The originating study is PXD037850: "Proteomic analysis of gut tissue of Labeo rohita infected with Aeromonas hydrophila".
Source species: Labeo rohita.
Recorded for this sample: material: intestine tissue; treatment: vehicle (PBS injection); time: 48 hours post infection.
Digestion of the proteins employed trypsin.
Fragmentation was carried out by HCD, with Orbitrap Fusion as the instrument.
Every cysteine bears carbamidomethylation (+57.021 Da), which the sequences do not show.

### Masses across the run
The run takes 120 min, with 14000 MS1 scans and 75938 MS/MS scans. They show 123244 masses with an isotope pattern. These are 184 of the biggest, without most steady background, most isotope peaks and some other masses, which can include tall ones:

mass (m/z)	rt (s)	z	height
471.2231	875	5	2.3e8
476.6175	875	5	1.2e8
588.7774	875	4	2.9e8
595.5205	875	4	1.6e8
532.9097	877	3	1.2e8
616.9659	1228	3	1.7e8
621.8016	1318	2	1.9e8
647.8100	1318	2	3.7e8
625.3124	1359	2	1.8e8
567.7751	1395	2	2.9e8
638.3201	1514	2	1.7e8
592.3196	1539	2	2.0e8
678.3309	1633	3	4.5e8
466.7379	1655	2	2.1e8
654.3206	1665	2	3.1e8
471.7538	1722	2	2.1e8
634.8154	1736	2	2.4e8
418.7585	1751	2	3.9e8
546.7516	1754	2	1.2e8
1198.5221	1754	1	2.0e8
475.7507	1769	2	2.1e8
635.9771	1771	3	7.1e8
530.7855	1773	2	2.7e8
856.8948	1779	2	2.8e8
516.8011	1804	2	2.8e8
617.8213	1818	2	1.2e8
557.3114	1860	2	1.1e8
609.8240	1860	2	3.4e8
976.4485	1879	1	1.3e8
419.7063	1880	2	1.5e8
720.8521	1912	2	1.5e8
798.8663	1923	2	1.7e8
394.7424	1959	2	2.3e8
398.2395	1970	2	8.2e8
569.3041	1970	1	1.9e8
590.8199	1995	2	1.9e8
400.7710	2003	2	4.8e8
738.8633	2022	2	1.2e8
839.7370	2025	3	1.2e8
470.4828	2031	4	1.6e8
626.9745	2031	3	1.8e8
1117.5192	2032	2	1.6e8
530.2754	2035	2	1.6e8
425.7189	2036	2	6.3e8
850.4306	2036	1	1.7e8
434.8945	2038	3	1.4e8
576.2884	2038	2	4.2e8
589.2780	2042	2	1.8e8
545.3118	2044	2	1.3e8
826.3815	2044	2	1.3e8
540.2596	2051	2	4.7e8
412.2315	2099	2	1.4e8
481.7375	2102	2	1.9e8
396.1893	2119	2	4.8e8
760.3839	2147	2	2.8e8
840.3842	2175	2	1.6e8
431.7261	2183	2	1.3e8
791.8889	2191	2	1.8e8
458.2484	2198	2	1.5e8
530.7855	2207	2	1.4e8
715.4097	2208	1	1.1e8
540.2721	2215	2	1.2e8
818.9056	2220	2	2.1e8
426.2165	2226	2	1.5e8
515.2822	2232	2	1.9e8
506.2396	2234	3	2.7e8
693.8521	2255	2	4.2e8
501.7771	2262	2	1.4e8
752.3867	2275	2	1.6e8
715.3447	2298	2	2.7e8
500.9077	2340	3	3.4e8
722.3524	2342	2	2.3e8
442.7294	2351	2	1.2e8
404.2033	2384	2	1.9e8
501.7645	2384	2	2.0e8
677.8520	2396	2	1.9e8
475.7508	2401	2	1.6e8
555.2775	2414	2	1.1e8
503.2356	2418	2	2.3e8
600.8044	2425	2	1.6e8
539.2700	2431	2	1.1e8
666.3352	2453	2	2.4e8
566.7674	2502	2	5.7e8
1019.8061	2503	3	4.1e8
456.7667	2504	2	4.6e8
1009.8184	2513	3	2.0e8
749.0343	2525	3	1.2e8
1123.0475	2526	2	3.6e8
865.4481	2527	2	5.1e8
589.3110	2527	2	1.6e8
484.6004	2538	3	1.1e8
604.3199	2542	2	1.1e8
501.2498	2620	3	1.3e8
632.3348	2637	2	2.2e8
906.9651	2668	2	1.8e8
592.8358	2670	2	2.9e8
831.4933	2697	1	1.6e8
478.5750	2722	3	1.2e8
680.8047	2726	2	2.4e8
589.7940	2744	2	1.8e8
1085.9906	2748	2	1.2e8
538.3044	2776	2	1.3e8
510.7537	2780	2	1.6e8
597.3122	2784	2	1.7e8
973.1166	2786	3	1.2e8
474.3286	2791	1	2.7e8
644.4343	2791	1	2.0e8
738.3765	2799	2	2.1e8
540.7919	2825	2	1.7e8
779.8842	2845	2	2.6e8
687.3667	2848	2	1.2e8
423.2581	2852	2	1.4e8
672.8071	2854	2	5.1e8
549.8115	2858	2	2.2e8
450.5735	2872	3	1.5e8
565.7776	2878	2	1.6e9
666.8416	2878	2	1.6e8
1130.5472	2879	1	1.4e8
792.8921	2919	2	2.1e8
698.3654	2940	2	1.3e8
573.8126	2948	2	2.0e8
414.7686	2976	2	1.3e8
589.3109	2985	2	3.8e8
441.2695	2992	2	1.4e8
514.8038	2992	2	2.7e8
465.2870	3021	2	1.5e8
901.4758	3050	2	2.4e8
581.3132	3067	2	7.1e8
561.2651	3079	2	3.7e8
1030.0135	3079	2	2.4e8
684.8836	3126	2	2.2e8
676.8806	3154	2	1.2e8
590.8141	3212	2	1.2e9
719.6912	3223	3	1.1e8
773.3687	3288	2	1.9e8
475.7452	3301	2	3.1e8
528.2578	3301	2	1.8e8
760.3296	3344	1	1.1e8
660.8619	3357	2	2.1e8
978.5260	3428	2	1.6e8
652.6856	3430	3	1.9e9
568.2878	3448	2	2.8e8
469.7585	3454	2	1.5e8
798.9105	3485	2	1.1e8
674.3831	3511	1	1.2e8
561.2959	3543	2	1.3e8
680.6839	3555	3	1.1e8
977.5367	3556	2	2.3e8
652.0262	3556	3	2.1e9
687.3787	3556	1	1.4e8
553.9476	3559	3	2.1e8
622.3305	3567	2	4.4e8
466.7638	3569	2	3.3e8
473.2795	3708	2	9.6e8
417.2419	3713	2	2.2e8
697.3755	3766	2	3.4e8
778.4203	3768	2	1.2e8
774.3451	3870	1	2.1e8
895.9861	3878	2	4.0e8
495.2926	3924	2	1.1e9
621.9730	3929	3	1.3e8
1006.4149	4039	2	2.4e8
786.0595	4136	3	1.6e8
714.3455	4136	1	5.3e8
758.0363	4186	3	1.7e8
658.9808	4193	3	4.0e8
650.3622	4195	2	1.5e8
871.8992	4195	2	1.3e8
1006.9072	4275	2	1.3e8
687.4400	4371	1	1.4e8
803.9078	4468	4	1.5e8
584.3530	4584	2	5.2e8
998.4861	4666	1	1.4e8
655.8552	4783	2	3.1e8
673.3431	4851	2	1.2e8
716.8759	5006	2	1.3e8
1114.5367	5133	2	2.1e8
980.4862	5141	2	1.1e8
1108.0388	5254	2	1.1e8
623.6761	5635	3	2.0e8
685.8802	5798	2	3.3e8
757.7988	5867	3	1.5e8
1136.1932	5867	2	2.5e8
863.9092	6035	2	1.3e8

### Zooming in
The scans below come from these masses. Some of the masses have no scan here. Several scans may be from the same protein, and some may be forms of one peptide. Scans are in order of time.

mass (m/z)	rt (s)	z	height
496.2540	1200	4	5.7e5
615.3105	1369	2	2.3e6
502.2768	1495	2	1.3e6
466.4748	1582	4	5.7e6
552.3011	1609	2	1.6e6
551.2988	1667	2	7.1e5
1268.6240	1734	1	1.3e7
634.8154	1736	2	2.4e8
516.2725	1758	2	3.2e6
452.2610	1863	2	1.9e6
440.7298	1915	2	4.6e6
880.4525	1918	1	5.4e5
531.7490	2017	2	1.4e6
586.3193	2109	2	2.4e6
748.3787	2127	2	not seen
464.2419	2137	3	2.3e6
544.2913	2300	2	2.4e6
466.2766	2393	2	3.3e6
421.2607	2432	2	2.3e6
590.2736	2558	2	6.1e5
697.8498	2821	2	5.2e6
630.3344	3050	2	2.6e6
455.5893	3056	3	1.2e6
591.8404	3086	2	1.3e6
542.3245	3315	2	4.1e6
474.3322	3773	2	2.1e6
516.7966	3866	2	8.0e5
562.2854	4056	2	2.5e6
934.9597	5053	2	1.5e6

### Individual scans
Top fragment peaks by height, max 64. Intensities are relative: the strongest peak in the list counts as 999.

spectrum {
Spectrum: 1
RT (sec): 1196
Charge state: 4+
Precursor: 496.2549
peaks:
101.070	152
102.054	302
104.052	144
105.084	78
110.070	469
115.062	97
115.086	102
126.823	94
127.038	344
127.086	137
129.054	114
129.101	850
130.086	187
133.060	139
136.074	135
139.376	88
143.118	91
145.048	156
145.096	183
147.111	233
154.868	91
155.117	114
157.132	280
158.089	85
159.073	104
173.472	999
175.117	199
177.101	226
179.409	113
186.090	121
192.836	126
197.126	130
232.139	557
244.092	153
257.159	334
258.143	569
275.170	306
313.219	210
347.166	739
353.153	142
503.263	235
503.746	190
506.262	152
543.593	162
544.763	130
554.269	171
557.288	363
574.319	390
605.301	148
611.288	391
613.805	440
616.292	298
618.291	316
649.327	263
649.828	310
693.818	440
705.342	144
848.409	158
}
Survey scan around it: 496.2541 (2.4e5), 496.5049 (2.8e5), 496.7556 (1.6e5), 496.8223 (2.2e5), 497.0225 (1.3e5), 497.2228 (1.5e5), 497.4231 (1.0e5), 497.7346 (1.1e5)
Peptide call: KALEDQASQHKQDIDQK
ID confidence: high
Protein: Plectin (H4Q32_024422, A0ABQ8LYS5)
Fragment matches: 147.111 [y1] | 275.170 [y2] | 506.262 [y8++] | 613.805 [y10++] | 649.327 [y11++] | 313.219 [b3] | 557.288 [b5] | 129.101 [y1-H2O] | 130.086 [y1-NH3] | 257.159 [y2-H2O] | 258.143 [y2-NH3] | 353.153 [internal-SQH] | 101.070 [Imm-Q] | 102.054 [Imm-E] | 110.070 [Imm-H] | 649.828 [y11++ M+1]

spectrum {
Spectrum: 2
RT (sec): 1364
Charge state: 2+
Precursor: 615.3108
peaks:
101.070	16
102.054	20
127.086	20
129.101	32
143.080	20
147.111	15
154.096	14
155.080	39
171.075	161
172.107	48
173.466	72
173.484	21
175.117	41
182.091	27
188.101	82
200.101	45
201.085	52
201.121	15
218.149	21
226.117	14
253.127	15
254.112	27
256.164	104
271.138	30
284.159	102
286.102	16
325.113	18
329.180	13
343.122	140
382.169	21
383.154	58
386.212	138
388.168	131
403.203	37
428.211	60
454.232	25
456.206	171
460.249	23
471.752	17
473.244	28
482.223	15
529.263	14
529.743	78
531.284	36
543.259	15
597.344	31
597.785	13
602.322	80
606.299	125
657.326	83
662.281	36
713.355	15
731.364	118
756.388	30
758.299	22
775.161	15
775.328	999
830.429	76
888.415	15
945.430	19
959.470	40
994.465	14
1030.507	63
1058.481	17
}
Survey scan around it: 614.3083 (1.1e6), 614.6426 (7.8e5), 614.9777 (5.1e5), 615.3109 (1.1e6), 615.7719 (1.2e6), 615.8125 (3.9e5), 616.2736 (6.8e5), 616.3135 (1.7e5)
Peptide call: QAAEVEAANQAK
ID confidence: very high
Protein: Plectin (H4Q32_024422, A0ABQ8LYS5)
Fragment matches: 147.111 [y1] | 218.149 [y2] | 460.249 [y4] | 531.284 [y5] | 602.322 [y6] | 731.364 [y7] | 830.429 [y8] | 959.470 [y9] | 1030.507 [y10] | 200.101 [b2] | 271.138 [b3] | 129.101 [y1-H2O] | 201.121 [y2-NH3] | 329.180 [y3-NH3] | 713.355 [y7-H2O] | 182.091 [b2-H2O] | 253.127 [b3-H2O] | 254.112 [b3-NH3] | 382.169 [b4-H2O] | 383.154 [b4-NH3] | 482.223 [b5-NH3] | 101.070 [a1] | 172.107 [a2] | 606.299 [precursor-H2O++] | 102.054 [Imm-E]
Likely interfering peptide: TRKPNPGSSCVGVDPNR/3 at m/z 614.31, with 175.117 [y1] | 386.212 [y3] | 597.344 [b5] | 657.326 [y6] | 756.388 [y7]

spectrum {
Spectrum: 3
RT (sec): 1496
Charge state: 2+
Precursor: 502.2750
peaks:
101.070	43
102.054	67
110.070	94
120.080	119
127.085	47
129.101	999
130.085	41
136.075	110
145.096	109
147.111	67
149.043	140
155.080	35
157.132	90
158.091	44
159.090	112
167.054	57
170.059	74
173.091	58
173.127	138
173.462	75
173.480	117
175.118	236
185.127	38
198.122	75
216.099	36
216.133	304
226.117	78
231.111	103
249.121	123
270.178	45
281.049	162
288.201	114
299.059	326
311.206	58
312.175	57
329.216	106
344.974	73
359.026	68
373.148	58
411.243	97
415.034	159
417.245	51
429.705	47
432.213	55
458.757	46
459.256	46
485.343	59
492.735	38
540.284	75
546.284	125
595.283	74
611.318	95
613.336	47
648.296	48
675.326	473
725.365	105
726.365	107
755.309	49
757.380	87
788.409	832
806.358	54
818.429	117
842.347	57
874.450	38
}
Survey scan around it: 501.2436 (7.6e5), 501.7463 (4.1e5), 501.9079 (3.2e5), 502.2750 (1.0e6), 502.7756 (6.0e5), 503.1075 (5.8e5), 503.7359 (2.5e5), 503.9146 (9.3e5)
Peptide call: SKIEEEIR
ID confidence: very high
Protein: Plectin (H4Q32_024422, A0ABQ8LYS5)
Fragment matches: 175.118 [y1] | 288.201 [y2] | 417.245 [y3] | 546.284 [y4] | 675.326 [y5] | 788.409 [y6] | 458.757 [y7++] | 216.133 [b2] | 329.216 [b3] | 158.091 [y1-NH3] | 198.122 [b2-H2O] | 311.206 [b3-H2O] | 102.054 [Imm-E] | 459.256 [y7++ M+1]
Likely interfering peptide: EFNAEVHR/2 at m/z 501.24, with 312.175 [y2] | 411.243 [y3] | 540.284 [y4] | 611.318 [y5] | 725.365 [y6]

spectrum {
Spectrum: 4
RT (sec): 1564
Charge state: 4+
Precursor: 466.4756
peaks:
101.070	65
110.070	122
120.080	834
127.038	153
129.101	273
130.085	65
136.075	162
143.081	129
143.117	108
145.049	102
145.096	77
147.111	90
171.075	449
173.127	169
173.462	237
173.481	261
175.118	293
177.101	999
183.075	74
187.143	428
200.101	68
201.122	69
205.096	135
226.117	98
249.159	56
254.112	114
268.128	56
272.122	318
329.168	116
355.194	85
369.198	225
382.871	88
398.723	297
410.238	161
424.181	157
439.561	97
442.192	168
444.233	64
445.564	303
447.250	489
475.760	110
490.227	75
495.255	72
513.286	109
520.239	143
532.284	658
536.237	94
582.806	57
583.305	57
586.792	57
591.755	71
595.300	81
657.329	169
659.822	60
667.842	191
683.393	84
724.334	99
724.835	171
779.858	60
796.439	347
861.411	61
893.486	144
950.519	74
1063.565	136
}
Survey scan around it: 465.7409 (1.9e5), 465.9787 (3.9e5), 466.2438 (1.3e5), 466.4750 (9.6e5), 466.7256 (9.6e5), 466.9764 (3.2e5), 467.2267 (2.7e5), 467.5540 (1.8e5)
Peptide call: TLAQ[Deamidated]EEAEKQKDDAER as its M+1 isotope
ID confidence: moderate
Protein: Plectin (H4Q32_024422, A0ABQ8LYS5), if the peptide is right
Fragment matches: 175.118 [y1] | 490.227 [y4] | 861.411 [y7] | 495.255 [y8++] | 595.300 [y10++] | 659.822 [y11++] | 724.334 [y12++] | 779.858 [b14++] | 520.239 [b14+++] | 187.143 [a2] | 101.070 [Imm-Q] | 724.835 [y12++ M+1]

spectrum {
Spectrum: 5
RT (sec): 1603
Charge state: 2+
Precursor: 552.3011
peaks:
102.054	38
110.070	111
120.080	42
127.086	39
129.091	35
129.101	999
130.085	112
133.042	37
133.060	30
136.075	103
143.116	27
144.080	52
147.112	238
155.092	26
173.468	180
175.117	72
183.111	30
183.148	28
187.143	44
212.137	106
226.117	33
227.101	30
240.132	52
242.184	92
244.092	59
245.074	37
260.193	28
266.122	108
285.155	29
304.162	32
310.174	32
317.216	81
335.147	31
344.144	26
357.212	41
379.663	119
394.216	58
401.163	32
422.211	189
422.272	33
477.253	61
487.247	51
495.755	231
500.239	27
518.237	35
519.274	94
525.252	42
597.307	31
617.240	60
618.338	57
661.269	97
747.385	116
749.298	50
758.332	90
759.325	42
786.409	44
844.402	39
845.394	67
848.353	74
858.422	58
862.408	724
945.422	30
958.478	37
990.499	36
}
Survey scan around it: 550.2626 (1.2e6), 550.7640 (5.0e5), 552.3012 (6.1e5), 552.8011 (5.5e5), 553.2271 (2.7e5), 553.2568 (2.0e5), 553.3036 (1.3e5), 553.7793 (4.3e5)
Peptide call: LKDEVSDAVK
ID confidence: very high
Protein: Plectin (H4Q32_024422, A0ABQ8LYS5)
Fragment matches: 147.112 [y1] | 317.216 [y3] | 519.274 [y5] | 618.338 [y6] | 747.385 [y7] | 862.408 [y8] | 990.499 [y9] | 495.755 [y9++] | 242.184 [b2] | 357.212 [b3] | 858.422 [b8] | 129.101 [y1-H2O] | 130.085 [y1-NH3] | 844.402 [y8-H2O] | 845.394 [y8-NH3] | 487.247 [y9-NH3++] | 344.144 [internal-DEV] | 102.054 [Imm-E]

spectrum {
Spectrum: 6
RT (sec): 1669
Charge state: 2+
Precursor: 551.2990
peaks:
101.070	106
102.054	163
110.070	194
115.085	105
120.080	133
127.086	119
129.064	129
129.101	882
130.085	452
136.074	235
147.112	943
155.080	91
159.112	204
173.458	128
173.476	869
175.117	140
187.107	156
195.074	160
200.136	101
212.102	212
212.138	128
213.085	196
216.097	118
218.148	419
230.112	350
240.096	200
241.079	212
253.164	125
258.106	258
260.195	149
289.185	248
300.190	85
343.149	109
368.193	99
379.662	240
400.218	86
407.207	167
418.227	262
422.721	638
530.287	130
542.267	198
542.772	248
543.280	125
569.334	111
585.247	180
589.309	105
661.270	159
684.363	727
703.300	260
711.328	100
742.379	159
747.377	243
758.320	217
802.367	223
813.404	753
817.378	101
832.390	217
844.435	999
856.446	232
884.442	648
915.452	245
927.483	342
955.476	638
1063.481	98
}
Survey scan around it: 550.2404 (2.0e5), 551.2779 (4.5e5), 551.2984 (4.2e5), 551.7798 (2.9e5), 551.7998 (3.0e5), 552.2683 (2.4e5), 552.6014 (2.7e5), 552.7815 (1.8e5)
Peptide call: LRDLADEAAK
ID confidence: very high
Protein: Plectin (H4Q32_024422, A0ABQ8LYS5)
Fragment matches: 147.112 [y1] | 218.148 [y2] | 289.185 [y3] | 418.227 [y4] | 832.390 [y8] | 569.334 [b5] | 684.363 [b6] | 813.404 [b7] | 407.207 [b7++] | 884.442 [b8] | 955.476 [b9] | 129.101 [y1-H2O] | 130.085 [y1-NH3] | 200.136 [y2-H2O] | 400.218 [y4-H2O] | 253.164 [b2-NH3] | 368.193 [b3-NH3] | 856.446 [a8] | 927.483 [a9] | 102.054 [Imm-E]

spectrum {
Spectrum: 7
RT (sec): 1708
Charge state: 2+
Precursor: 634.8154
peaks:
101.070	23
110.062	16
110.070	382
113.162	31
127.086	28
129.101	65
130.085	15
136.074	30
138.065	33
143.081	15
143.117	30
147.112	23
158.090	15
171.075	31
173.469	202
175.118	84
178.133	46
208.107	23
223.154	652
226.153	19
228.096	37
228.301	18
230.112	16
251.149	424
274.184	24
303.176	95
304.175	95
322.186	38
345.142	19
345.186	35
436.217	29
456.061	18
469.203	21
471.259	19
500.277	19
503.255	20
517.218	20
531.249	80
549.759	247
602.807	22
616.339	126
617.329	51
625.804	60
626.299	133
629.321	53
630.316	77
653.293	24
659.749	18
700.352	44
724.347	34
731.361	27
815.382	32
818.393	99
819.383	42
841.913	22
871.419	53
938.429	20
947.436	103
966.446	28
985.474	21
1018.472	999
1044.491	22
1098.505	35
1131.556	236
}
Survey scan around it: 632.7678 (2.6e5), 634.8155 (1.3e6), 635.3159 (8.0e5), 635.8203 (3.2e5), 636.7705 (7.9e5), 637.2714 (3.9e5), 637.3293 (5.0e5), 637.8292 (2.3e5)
Peptide call: HIAESDLAEQR
ID confidence: very high
Protein: Plectin (H4Q32_024422, A0ABQ8LYS5)
Fragment matches: 175.118 [y1] | 303.176 [y2] | 503.255 [y4] | 616.339 [y5] | 731.361 [y6] | 818.393 [y7] | 947.436 [y8] | 1018.472 [y9] | 1131.556 [y10] | 251.149 [b2] | 322.186 [b3] | 966.446 [b9] | 158.090 [y1-NH3] | 304.175 [b3-H2O] | 223.154 [a2] | 625.804 [precursor-H2O++] | 626.299 [precursor-NH3++] | 101.070 [Imm-Q] | 110.070 [Imm-H]

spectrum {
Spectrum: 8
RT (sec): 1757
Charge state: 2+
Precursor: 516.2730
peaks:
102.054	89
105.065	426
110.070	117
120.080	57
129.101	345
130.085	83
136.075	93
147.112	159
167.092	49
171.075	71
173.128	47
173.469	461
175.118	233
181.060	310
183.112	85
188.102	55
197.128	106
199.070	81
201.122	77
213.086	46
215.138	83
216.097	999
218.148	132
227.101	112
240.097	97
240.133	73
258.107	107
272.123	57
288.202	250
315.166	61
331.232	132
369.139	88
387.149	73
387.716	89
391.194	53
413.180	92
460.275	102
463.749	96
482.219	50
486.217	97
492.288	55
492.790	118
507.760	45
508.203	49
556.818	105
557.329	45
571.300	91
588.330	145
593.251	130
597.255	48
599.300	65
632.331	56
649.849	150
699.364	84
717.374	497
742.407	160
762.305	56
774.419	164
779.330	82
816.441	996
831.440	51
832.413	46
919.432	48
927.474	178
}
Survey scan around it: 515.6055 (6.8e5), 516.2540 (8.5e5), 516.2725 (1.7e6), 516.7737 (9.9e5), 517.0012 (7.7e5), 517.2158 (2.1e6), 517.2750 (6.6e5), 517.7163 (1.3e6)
Peptide call: SQVEQELAK
ID confidence: very high
Protein: Plectin (H4Q32_024422, A0ABQ8LYS5)
Fragment matches: 147.112 [y1] | 218.148 [y2] | 331.232 [y3] | 460.275 [y4] | 588.330 [y5] | 717.374 [y6] | 816.441 [y7] | 216.097 [b2] | 315.166 [b3] | 129.101 [y1-H2O] | 130.085 [y1-NH3] | 201.122 [y2-NH3] | 571.300 [y5-NH3] | 699.364 [y6-H2O] | 927.474 [y8-NH3] | 463.749 [y8-H2O++] | 199.070 [b2-NH3] | 188.102 [a2] | 507.760 [precursor-NH3++] | 240.097 [internal-EQ-H2O] | 258.107 [internal-EQ] | 369.139 [internal-EQE-H2O] | 387.149 [internal-EQE] | 486.217 [internal-VEQE] | 102.054 [Imm-E]

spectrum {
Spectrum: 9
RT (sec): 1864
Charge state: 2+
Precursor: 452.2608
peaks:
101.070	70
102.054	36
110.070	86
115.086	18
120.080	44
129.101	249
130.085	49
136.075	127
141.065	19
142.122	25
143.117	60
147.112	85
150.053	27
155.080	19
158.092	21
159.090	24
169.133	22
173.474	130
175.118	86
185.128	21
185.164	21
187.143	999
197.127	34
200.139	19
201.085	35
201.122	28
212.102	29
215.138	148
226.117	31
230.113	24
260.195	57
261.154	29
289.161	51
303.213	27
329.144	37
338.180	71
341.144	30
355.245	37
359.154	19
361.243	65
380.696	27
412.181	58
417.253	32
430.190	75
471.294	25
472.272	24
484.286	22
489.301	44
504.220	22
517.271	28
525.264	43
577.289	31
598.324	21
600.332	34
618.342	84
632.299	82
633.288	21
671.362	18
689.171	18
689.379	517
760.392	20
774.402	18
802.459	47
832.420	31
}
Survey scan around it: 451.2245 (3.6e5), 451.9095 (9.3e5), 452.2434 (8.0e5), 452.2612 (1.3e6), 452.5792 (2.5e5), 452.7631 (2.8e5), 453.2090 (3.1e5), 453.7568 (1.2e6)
Peptide call: TLAEQTLK
ID confidence: very high
Protein: Plectin (H4Q32_024422, A0ABQ8LYS5)
Fragment matches: 147.112 [y1] | 260.195 [y2] | 361.243 [y3] | 489.301 [y4] | 618.342 [y5] | 689.379 [y6] | 802.459 [y7] | 215.138 [b2] | 129.101 [y1-H2O] | 130.085 [y1-NH3] | 471.294 [y4-H2O] | 472.272 [y4-NH3] | 600.332 [y5-H2O] | 671.362 [y6-H2O] | 197.127 [b2-H2O] | 525.264 [b5-H2O] | 187.143 [a2] | 185.128 [internal-LA] | 201.085 [internal-AE] | 212.102 [internal-QT-H2O] | 230.113 [internal-QT] | 329.144 [internal-AEQ] | 341.144 [internal-EQT-H2O] | 359.154 [internal-EQT] | 430.190 [internal-AEQT] | 101.070 [Imm-Q] | 102.054 [Imm-E]

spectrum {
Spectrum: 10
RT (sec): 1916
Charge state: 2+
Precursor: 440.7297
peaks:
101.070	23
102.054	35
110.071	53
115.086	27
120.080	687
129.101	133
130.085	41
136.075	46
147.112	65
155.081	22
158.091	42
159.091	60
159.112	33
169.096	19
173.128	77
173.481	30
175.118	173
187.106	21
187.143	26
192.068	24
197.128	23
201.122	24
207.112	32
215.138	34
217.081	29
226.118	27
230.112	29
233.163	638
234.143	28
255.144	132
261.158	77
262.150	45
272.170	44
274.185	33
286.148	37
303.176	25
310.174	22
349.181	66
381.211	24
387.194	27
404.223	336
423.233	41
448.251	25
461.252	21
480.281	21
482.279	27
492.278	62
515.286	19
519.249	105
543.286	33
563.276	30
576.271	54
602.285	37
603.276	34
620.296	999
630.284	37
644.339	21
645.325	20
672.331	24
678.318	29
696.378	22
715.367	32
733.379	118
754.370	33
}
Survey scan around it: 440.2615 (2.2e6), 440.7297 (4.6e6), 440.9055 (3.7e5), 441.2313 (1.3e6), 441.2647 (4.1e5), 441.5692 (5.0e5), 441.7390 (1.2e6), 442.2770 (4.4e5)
Peptide call: FITDTQR
ID confidence: very high
Protein: Plectin (H4Q32_024422, A0ABQ8LYS5)
Fragment matches: 175.118 [y1] | 303.176 [y2] | 404.223 [y3] | 519.249 [y4] | 620.296 [y5] | 733.379 [y6] | 261.158 [b2] | 158.091 [y1-NH3] | 286.148 [y2-NH3] | 387.194 [y3-NH3] | 602.285 [y5-H2O] | 603.276 [y5-NH3] | 715.367 [y6-H2O] | 233.163 [a2] | 187.143 [internal-IT-CO] | 197.128 [internal-IT-H2O] | 215.138 [internal-IT] | 217.081 [internal-TD] | 230.112 [internal-TQ] | 101.070 [Imm-Q] | 120.080 [Imm-F]

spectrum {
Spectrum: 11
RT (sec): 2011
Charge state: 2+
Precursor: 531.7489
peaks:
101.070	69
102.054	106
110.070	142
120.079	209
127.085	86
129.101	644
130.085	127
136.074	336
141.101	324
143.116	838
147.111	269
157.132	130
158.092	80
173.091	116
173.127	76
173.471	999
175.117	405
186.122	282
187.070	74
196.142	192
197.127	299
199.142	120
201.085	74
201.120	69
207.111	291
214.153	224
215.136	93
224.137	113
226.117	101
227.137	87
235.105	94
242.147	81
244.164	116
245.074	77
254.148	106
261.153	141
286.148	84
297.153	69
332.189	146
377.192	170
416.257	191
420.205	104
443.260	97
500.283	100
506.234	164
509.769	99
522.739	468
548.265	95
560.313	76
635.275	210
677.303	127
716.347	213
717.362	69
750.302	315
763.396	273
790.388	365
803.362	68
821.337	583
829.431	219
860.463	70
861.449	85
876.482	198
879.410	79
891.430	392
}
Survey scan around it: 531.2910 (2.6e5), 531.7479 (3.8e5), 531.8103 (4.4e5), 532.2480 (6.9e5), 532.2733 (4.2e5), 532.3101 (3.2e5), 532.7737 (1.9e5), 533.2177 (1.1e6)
Peptide call: QLADEEMAR
ID confidence: very high
Protein: Plectin (H4Q32_024422, A0ABQ8LYS5)
Fragment matches: 175.117 [y1] | 377.192 [y3] | 506.234 [y4] | 635.275 [y5] | 750.302 [y6] | 821.337 [y7] | 242.147 [b2] | 158.092 [y1-NH3] | 224.137 [b2-H2O] | 101.070 [a1] | 214.153 [a2] | 522.739 [precursor-H2O++] | 102.054 [Imm-E]

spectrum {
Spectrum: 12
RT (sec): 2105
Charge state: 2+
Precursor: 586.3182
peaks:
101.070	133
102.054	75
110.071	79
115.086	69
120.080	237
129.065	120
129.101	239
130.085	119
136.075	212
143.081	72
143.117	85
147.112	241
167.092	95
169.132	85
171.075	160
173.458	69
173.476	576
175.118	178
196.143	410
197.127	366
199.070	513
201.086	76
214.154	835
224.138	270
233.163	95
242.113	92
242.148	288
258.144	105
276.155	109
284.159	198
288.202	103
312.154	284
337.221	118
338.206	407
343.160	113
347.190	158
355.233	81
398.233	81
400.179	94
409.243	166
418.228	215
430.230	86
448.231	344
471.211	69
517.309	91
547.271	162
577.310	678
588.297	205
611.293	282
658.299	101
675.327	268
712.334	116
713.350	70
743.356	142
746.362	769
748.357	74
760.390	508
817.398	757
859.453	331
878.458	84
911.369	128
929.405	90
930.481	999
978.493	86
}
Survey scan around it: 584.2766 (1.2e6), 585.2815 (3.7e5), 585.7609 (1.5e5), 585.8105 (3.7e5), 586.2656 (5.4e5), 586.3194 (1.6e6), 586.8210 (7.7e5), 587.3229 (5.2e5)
Peptide call: QILAAQEAAEK
ID confidence: very high
Protein: Plectin (H4Q32_024422, A0ABQ8LYS5)
Fragment matches: 147.112 [y1] | 276.155 [y2] | 347.190 [y3] | 418.228 [y4] | 547.271 [y5] | 675.327 [y6] | 746.362 [y7] | 817.398 [y8] | 930.481 [y9] | 242.148 [b2] | 355.233 [b3] | 129.101 [y1-H2O] | 130.085 [y1-NH3] | 258.144 [y2-H2O] | 658.299 [y6-NH3] | 224.138 [b2-H2O] | 337.221 [b3-H2O] | 338.206 [b3-NH3] | 409.243 [b4-NH3] | 878.458 [b9-H2O] | 101.070 [a1] | 214.154 [a2] | 577.310 [precursor-H2O++] | 115.086 [internal-AA-CO] | 143.081 [internal-AA] | 201.086 [internal-EA] | 400.179 [internal-AAQE] | 102.054 [Imm-E]

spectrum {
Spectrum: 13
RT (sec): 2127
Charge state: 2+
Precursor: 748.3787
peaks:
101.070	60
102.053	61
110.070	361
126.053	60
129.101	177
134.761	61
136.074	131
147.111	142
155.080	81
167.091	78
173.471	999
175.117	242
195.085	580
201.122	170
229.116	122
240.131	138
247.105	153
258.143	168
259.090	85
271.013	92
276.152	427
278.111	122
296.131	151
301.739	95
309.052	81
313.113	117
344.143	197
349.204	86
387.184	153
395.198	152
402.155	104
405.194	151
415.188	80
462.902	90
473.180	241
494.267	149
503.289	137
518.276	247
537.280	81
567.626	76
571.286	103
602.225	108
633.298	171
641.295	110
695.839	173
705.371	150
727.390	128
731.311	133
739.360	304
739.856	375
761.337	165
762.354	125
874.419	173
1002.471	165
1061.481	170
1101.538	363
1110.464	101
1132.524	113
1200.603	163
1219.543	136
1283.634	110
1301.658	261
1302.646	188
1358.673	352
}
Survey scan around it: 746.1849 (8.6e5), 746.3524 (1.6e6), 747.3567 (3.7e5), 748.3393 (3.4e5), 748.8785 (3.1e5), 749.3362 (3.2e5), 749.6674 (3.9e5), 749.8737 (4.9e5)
Peptide call: HGTVVQLQEEAER
ID confidence: very high
Protein: Plectin (H4Q32_024422, A0ABQ8LYS5)
Fragment matches: 175.117 [y1] | 761.337 [y6] | 874.419 [y7] | 1002.471 [y8] | 1101.538 [y9] | 1200.603 [y10] | 1301.658 [y11] | 1358.673 [y12] | 195.085 [b2] | 296.131 [b3] | 395.198 [b4] | 494.267 [b5] | 1283.634 [y11-H2O] | 167.091 [a2] | 739.360 [precursor-H2O++] | 739.856 [precursor-NH3++] | 240.131 [internal-GTV-H2O] | 258.143 [internal-GTV] | 101.070 [Imm-Q] | 102.053 [Imm-E] | 110.070 [Imm-H]

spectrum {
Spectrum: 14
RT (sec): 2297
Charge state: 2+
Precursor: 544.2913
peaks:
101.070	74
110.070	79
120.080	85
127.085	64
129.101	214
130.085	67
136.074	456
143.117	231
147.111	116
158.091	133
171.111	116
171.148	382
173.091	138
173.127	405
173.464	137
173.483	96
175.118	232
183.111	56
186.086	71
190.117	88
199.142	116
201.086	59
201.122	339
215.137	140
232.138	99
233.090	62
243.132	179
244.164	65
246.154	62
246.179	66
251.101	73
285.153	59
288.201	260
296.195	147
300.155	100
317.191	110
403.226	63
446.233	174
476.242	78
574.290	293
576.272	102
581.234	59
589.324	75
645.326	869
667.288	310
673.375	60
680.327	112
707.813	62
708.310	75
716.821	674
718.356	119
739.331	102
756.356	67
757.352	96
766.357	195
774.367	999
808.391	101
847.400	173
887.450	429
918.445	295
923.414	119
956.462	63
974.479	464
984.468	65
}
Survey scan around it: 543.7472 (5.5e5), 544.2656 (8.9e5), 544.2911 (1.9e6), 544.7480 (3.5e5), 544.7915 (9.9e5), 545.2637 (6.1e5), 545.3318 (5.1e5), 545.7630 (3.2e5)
Peptide call: LSIEAQEAAR
ID confidence: very high
Protein: Plectin (H4Q32_024422, A0ABQ8LYS5)
Fragment matches: 175.118 [y1] | 246.154 [y2] | 317.191 [y3] | 446.233 [y4] | 574.290 [y5] | 645.326 [y6] | 774.367 [y7] | 887.450 [y8] | 974.479 [y9] | 201.122 [b2] | 158.091 [y1-NH3] | 756.356 [y7-H2O] | 956.462 [y9-H2O] | 183.111 [b2-H2O] | 296.195 [b3-H2O] | 173.127 [a2] | 173.091 [internal-EA-CO] | 201.086 [internal-EA] | 215.137 [internal-IE-CO] | 243.132 [internal-IE] | 101.070 [Imm-Q]

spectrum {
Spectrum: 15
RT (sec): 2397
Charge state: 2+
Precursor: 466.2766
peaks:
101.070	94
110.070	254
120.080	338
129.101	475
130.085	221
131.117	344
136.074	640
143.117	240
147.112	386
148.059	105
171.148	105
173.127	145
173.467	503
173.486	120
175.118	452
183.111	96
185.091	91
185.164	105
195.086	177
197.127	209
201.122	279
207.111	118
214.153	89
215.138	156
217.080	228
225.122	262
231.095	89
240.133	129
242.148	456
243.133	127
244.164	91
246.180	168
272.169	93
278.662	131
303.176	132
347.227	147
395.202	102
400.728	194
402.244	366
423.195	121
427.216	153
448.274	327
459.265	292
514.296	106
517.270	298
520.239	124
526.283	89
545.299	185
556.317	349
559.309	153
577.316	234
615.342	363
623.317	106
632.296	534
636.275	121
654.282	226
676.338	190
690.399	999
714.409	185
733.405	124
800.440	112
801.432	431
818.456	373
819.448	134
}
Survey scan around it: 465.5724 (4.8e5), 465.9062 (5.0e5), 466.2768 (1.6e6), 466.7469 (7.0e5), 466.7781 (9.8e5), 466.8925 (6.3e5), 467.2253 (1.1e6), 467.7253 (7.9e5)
Peptide call: IQLETTVK
ID confidence: very high
Protein: Plectin (H4Q32_024422, A0ABQ8LYS5)
Fragment matches: 147.112 [y1] | 246.180 [y2] | 347.227 [y3] | 448.274 [y4] | 577.316 [y5] | 690.399 [y6] | 818.456 [y7] | 242.148 [b2] | 129.101 [y1-H2O] | 130.085 [y1-NH3] | 559.309 [y5-H2O] | 800.440 [y7-H2O] | 801.432 [y7-NH3] | 400.728 [y7-H2O++] | 225.122 [b2-NH3] | 214.153 [a2] | 101.070 [Imm-Q]

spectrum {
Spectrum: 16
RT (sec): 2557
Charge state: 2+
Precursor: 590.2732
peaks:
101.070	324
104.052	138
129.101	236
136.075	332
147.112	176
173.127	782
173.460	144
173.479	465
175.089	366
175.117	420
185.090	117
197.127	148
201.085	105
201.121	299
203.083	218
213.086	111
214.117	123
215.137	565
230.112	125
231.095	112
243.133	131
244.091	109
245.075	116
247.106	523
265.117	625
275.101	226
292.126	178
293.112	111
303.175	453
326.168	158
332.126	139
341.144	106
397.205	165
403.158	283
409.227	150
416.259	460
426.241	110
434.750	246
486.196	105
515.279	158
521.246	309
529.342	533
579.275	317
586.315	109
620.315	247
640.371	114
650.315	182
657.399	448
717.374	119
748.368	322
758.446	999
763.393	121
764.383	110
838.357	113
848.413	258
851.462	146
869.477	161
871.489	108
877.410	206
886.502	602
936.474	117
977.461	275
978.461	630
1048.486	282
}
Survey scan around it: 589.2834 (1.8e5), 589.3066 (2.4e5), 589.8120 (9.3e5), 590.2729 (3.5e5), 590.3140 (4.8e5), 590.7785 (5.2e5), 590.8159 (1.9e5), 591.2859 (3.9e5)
Peptide call: MAEMQAELEK
ID confidence: high
Protein: Plectin (H4Q32_024422, A0ABQ8LYS5)
Fragment matches: 147.112 [y1] | 717.374 [y6] | 848.413 [y7] | 977.461 [y8] | 1048.486 [y9] | 203.083 [b2] | 332.126 [b3] | 129.101 [y1-H2O] | 175.089 [a2] | 101.070 [Imm-Q] | 104.052 [Imm-M]
Likely interfering peptide: EYQTQLIQR/2 at m/z 589.81, with 175.117 [y1] | 293.112 [b2] | 303.175 [y2] | 416.259 [y3] | 529.342 [y4] | 657.399 [y5] | 758.446 [y6] | 886.502 [y7]

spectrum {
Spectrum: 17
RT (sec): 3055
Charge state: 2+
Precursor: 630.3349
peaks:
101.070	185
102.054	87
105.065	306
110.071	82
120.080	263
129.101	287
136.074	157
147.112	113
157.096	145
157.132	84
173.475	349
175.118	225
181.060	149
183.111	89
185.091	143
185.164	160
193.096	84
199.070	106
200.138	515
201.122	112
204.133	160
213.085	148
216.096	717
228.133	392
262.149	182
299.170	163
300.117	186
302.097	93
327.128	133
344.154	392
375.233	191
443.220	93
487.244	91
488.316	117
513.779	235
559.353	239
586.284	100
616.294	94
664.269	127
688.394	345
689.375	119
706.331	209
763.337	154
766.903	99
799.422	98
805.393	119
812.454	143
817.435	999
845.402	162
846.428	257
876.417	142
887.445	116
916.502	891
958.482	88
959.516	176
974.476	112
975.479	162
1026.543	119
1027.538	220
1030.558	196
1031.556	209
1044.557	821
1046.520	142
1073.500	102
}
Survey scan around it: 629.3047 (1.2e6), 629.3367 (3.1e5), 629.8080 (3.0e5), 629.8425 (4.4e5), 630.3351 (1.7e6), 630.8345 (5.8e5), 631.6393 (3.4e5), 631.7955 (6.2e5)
Peptide call: SQQVEEALLSR
ID confidence: very high
Protein: Plectin (H4Q32_024422, A0ABQ8LYS5)
Fragment matches: 175.118 [y1] | 262.149 [y2] | 375.233 [y3] | 488.316 [y4] | 559.353 [y5] | 688.394 [y6] | 817.435 [y7] | 916.502 [y8] | 1044.557 [y9] | 216.096 [b2] | 344.154 [b3] | 443.220 [b4] | 799.422 [y7-H2O] | 1026.543 [y9-H2O] | 1027.538 [y9-NH3] | 513.779 [y9-H2O++] | 199.070 [b2-NH3] | 327.128 [b3-NH3] | 183.111 [internal-LS-H2O] | 200.138 [internal-QV-CO] | 201.122 [internal-LS] | 228.133 [internal-QV] | 101.070 [Imm-Q] | 102.054 [Imm-E]

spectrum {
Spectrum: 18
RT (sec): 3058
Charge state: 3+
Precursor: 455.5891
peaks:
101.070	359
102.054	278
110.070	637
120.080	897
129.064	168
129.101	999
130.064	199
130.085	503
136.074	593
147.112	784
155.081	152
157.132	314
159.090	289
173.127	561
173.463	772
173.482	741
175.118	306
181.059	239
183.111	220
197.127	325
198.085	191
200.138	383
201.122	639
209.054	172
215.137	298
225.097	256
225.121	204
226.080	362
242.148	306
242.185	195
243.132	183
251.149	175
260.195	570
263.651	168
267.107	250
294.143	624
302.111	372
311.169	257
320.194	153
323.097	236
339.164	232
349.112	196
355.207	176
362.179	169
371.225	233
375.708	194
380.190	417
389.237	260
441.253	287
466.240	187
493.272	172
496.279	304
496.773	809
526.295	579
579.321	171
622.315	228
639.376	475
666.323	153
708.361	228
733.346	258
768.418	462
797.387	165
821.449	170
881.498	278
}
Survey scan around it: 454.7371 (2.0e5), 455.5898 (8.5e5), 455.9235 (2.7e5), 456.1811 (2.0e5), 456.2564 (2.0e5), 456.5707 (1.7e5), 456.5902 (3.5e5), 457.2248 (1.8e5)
Peptide call: QNIQLELHELK
ID confidence: very high
Protein: Plectin (H4Q32_024422, A0ABQ8LYS5)
Fragment matches: 147.112 [y1] | 260.195 [y2] | 389.237 [y3] | 526.295 [y4] | 263.651 [y4++] | 639.376 [y5] | 320.194 [y5++] | 768.418 [y6] | 881.498 [y7] | 441.253 [y7++] | 129.101 [y1-H2O] | 130.085 [y1-NH3] | 242.185 [y2-H2O] | 371.225 [y3-H2O] | 375.708 [y6-H2O++] | 496.279 [y8-H2O++] | 496.773 [y8-NH3++] | 225.097 [b2-H2O] | 226.080 [b2-NH3] | 339.164 [b3-NH3] | 466.240 [b4-H2O] | 579.321 [b5-H2O] | 708.361 [b6-H2O] | 821.449 [b7-H2O] | 101.070 [a1] | 362.179 [internal-ELH-H2O] | 380.190 [internal-ELH] | 493.272 [internal-LELH] | 102.054 [Imm-E] | 110.070 [Imm-H]

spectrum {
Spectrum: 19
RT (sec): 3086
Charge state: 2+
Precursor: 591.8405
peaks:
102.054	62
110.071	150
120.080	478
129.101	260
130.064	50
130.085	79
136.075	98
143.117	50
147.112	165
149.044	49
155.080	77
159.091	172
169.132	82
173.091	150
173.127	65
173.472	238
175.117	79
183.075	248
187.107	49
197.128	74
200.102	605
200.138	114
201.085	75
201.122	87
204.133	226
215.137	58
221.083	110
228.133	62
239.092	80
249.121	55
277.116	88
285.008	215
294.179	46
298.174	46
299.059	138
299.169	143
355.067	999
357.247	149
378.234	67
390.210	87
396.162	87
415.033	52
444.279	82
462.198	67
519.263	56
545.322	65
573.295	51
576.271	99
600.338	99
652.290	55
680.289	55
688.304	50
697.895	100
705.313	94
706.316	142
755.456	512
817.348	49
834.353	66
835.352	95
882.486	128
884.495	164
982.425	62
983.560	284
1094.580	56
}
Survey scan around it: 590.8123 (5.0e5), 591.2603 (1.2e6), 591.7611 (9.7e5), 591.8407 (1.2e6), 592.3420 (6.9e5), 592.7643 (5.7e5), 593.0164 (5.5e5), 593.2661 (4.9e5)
Peptide call: AQVEPLTSPLK
ID confidence: very high
Protein: Plectin (H4Q32_024422, A0ABQ8LYS5)
Fragment matches: 147.112 [y1] | 357.247 [y3] | 444.279 [y4] | 545.322 [y5] | 755.456 [y7] | 378.234 [y7++] | 884.495 [y8] | 983.560 [y9] | 200.102 [b2] | 299.169 [b3] | 129.101 [y1-H2O] | 130.085 [y1-NH3] | 183.075 [b2-NH3] | 298.174 [internal-SPL] | 102.054 [Imm-E]
Likely interfering peptide: EAFEEGEWGK/2 at m/z 591.26, with 201.085 [b2] | 204.133 [y2] | 390.210 [y3] | 576.271 [y5] | 705.313 [y6] | 834.353 [y7]

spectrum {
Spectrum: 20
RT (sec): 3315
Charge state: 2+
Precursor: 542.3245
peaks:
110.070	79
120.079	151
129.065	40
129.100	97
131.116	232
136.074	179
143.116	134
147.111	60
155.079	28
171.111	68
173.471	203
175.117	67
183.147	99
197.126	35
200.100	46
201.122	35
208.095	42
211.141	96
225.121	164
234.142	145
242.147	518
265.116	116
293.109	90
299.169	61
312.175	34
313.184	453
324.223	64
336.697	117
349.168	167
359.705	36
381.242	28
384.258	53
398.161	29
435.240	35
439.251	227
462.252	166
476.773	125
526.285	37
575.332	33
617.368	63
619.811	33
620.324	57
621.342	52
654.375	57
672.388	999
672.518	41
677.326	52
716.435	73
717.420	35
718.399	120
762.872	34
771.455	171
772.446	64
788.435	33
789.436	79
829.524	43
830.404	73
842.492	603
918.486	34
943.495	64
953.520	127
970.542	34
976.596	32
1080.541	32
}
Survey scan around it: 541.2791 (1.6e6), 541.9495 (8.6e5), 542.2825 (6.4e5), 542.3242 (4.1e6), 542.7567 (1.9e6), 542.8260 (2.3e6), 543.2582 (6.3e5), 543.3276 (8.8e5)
Peptide call: IQAVPIIDSK
ID confidence: very high
Protein: Plectin (H4Q32_024422, A0ABQ8LYS5)
Fragment matches: 147.111 [y1] | 234.142 [y2] | 349.168 [y3] | 462.252 [y4] | 575.332 [y5] | 672.388 [y6] | 336.697 [y6++] | 771.455 [y7] | 842.492 [y8] | 970.542 [y9] | 242.147 [b2] | 313.184 [b3] | 129.100 [y1-H2O] | 654.375 [y6-H2O] | 953.520 [y9-NH3] | 476.773 [y9-H2O++] | 225.121 [b2-NH3] | 143.116 [internal-AV-CO] | 171.111 [internal-AV] | 183.147 [internal-PI-CO] | 197.126 [internal-VP] | 200.100 [internal-QA] | 211.141 [internal-PI] | 299.169 [internal-QAV] | 324.223 [internal-PII] | 439.251 [internal-PIID] | 526.285 [internal-PIIDS]

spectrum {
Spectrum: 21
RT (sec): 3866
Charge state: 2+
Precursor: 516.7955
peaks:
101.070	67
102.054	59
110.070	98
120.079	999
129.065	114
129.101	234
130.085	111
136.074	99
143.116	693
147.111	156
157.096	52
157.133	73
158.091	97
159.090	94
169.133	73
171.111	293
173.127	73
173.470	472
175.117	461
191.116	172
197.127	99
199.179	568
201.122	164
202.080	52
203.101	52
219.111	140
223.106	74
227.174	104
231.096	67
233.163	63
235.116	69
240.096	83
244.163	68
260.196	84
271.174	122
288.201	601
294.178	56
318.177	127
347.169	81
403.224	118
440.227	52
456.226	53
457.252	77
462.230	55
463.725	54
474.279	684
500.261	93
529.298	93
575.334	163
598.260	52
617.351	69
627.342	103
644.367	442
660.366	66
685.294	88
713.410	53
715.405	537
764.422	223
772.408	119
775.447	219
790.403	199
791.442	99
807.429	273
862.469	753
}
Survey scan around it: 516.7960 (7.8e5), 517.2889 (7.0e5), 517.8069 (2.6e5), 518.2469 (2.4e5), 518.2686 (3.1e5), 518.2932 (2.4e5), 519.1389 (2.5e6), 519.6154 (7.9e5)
Peptide call: AVFAQIDLR
ID confidence: very high
Protein: Plectin (H4Q32_024422, A0ABQ8LYS5)
Fragment matches: 175.117 [y1] | 288.201 [y2] | 403.224 [y3] | 644.367 [y5] | 715.405 [y6] | 862.469 [y7] | 171.111 [b2] | 318.177 [b3] | 158.091 [y1-NH3] | 271.174 [y2-NH3] | 627.342 [y5-NH3] | 143.116 [a2] | 191.116 [internal-FA-CO] | 219.111 [internal-FA] | 347.169 [internal-FAQ] | 101.070 [Imm-Q] | 120.079 [Imm-F]

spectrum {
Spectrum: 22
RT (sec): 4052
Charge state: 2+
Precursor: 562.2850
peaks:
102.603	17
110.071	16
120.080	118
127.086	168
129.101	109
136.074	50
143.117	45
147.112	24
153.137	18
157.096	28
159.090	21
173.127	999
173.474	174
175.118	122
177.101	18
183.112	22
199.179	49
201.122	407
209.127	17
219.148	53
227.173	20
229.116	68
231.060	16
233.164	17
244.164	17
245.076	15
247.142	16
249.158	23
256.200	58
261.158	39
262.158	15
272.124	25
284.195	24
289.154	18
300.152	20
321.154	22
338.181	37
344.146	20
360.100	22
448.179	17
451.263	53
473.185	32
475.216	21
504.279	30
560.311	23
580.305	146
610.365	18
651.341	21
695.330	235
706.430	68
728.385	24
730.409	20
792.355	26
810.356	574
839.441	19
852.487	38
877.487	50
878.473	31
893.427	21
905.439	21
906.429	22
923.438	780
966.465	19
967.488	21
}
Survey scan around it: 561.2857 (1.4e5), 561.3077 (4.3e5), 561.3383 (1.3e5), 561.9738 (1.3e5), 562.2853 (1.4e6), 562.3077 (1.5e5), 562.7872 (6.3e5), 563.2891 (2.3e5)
Peptide call: SLLDDELYR
ID confidence: very high
Protein: Plectin (H4Q32_024422, A0ABQ8LYS5)
Fragment matches: 175.118 [y1] | 338.181 [y2] | 451.263 [y3] | 580.305 [y4] | 695.330 [y5] | 810.356 [y6] | 923.438 [y7] | 201.122 [b2] | 321.154 [y2-NH3] | 183.112 [b2-H2O] | 173.127 [a2] | 199.179 [internal-LL-CO] | 227.173 [internal-LL] | 229.116 [internal-LD] | 231.060 [internal-DD] | 245.076 [internal-DE] | 360.100 [internal-DDE] | 473.185 [internal-LDDE] | 136.074 [Imm-Y]

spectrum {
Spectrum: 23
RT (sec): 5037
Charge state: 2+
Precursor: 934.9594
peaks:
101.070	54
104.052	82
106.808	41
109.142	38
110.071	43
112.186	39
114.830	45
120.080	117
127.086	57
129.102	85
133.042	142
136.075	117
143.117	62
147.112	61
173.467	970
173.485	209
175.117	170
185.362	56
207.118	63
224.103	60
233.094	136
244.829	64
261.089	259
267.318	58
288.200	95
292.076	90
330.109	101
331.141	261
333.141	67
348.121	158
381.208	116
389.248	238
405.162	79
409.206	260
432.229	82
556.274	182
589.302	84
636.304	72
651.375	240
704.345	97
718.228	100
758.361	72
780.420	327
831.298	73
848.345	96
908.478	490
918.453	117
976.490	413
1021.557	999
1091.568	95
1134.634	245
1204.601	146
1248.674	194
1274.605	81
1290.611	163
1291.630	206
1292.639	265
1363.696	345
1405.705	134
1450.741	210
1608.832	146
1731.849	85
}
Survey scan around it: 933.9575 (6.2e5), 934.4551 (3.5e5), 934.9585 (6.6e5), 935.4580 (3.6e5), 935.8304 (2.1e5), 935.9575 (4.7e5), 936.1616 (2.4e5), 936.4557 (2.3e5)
Peptide call: MESASDNIIQEYVTLR
ID confidence: very high
Protein: Plectin (H4Q32_024422, A0ABQ8LYS5)
Fragment matches: 175.117 [y1] | 288.200 [y2] | 389.248 [y3] | 651.375 [y5] | 780.420 [y6] | 908.478 [y7] | 1021.557 [y8] | 1134.634 [y9] | 1248.674 [y10] | 1363.696 [y11] | 1450.741 [y12] | 1608.832 [y14] | 261.089 [b2] | 348.121 [b3] | 848.345 [b8] | 330.109 [b3-H2O] | 718.228 [b7-NH3] | 831.298 [b8-NH3] | 233.094 [a2] | 101.070 [Imm-Q] | 104.052 [Imm-M] | 136.075 [Imm-Y]

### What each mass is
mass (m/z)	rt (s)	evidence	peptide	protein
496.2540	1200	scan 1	KALEDQASQHKQDIDQK	Plectin (A0ABQ8LYS5)
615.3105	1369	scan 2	QAAEVEAANQAK	Plectin (A0ABQ8LYS5)
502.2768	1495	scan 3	SKIEEEIR	Plectin (A0ABQ8LYS5)
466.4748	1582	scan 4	TLAQ[Deamidated]EEAEKQKDDAER as its M+1 isotope (uncertain)	Plectin (A0ABQ8LYS5), if the peptide is right
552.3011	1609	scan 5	LKDEVSDAVK	Plectin (A0ABQ8LYS5)
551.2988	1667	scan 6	LRDLADEAAK	Plectin (A0ABQ8LYS5)
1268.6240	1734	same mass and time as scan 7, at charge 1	HIAESDLAEQR	Plectin (A0ABQ8LYS5)
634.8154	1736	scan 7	HIAESDLAEQR	Plectin (A0ABQ8LYS5)
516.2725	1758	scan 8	SQVEQELAK	Plectin (A0ABQ8LYS5)
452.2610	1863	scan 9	TLAEQTLK	Plectin (A0ABQ8LYS5)
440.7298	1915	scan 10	FITDTQR	Plectin (A0ABQ8LYS5)
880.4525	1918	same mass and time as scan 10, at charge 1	FITDTQR	Plectin (A0ABQ8LYS5)
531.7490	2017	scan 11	QLADEEMAR	Plectin (A0ABQ8LYS5)
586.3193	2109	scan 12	QILAAQEAAEK	Plectin (A0ABQ8LYS5)
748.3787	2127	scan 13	HGTVVQLQEEAER	Plectin (A0ABQ8LYS5)
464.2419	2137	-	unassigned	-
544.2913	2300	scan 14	LSIEAQEAAR	Plectin (A0ABQ8LYS5)
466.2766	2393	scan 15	IQLETTVK	Plectin (A0ABQ8LYS5)
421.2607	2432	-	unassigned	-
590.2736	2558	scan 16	MAEMQAELEK	Plectin (A0ABQ8LYS5)
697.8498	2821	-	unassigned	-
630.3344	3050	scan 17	SQQVEEALLSR	Plectin (A0ABQ8LYS5)
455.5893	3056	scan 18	QNIQLELHELK	Plectin (A0ABQ8LYS5)
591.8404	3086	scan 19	AQVEPLTSPLK	Plectin (A0ABQ8LYS5)
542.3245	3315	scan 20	IQAVPIIDSK	Plectin (A0ABQ8LYS5)
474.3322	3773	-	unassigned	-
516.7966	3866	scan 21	AVFAQIDLR	Plectin (A0ABQ8LYS5)
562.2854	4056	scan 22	SLLDDELYR	Plectin (A0ABQ8LYS5)
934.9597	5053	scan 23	MESASDNIIQEYVTLR	Plectin (A0ABQ8LYS5)

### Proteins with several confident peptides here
- Scans 1, 2, 3, 5, 6, 7, 8, 9, 10, 11, 12, 13, 14, 15, 16, 17, 18, 19, 20, 21, 22 and 23: 22 peptides of Plectin (H4Q32_024422, A0ABQ8LYS5). These scans cover residues 1132-1140, 1175-1184, 1233-1243, 1247-1262, 1278-1284, 1304-1313, 1358-1368, 1379-1397, 1401-1408, 1542-1554, 1672-1680, 1738-1747, 1820-1836, 1977-1987, 2052-2063, 2094-2102, 2105-2112, 2115-2123, 2145-2154, 2216-2225 and 2228-2238 of its 4445 residues. Scan 4 may belong here too.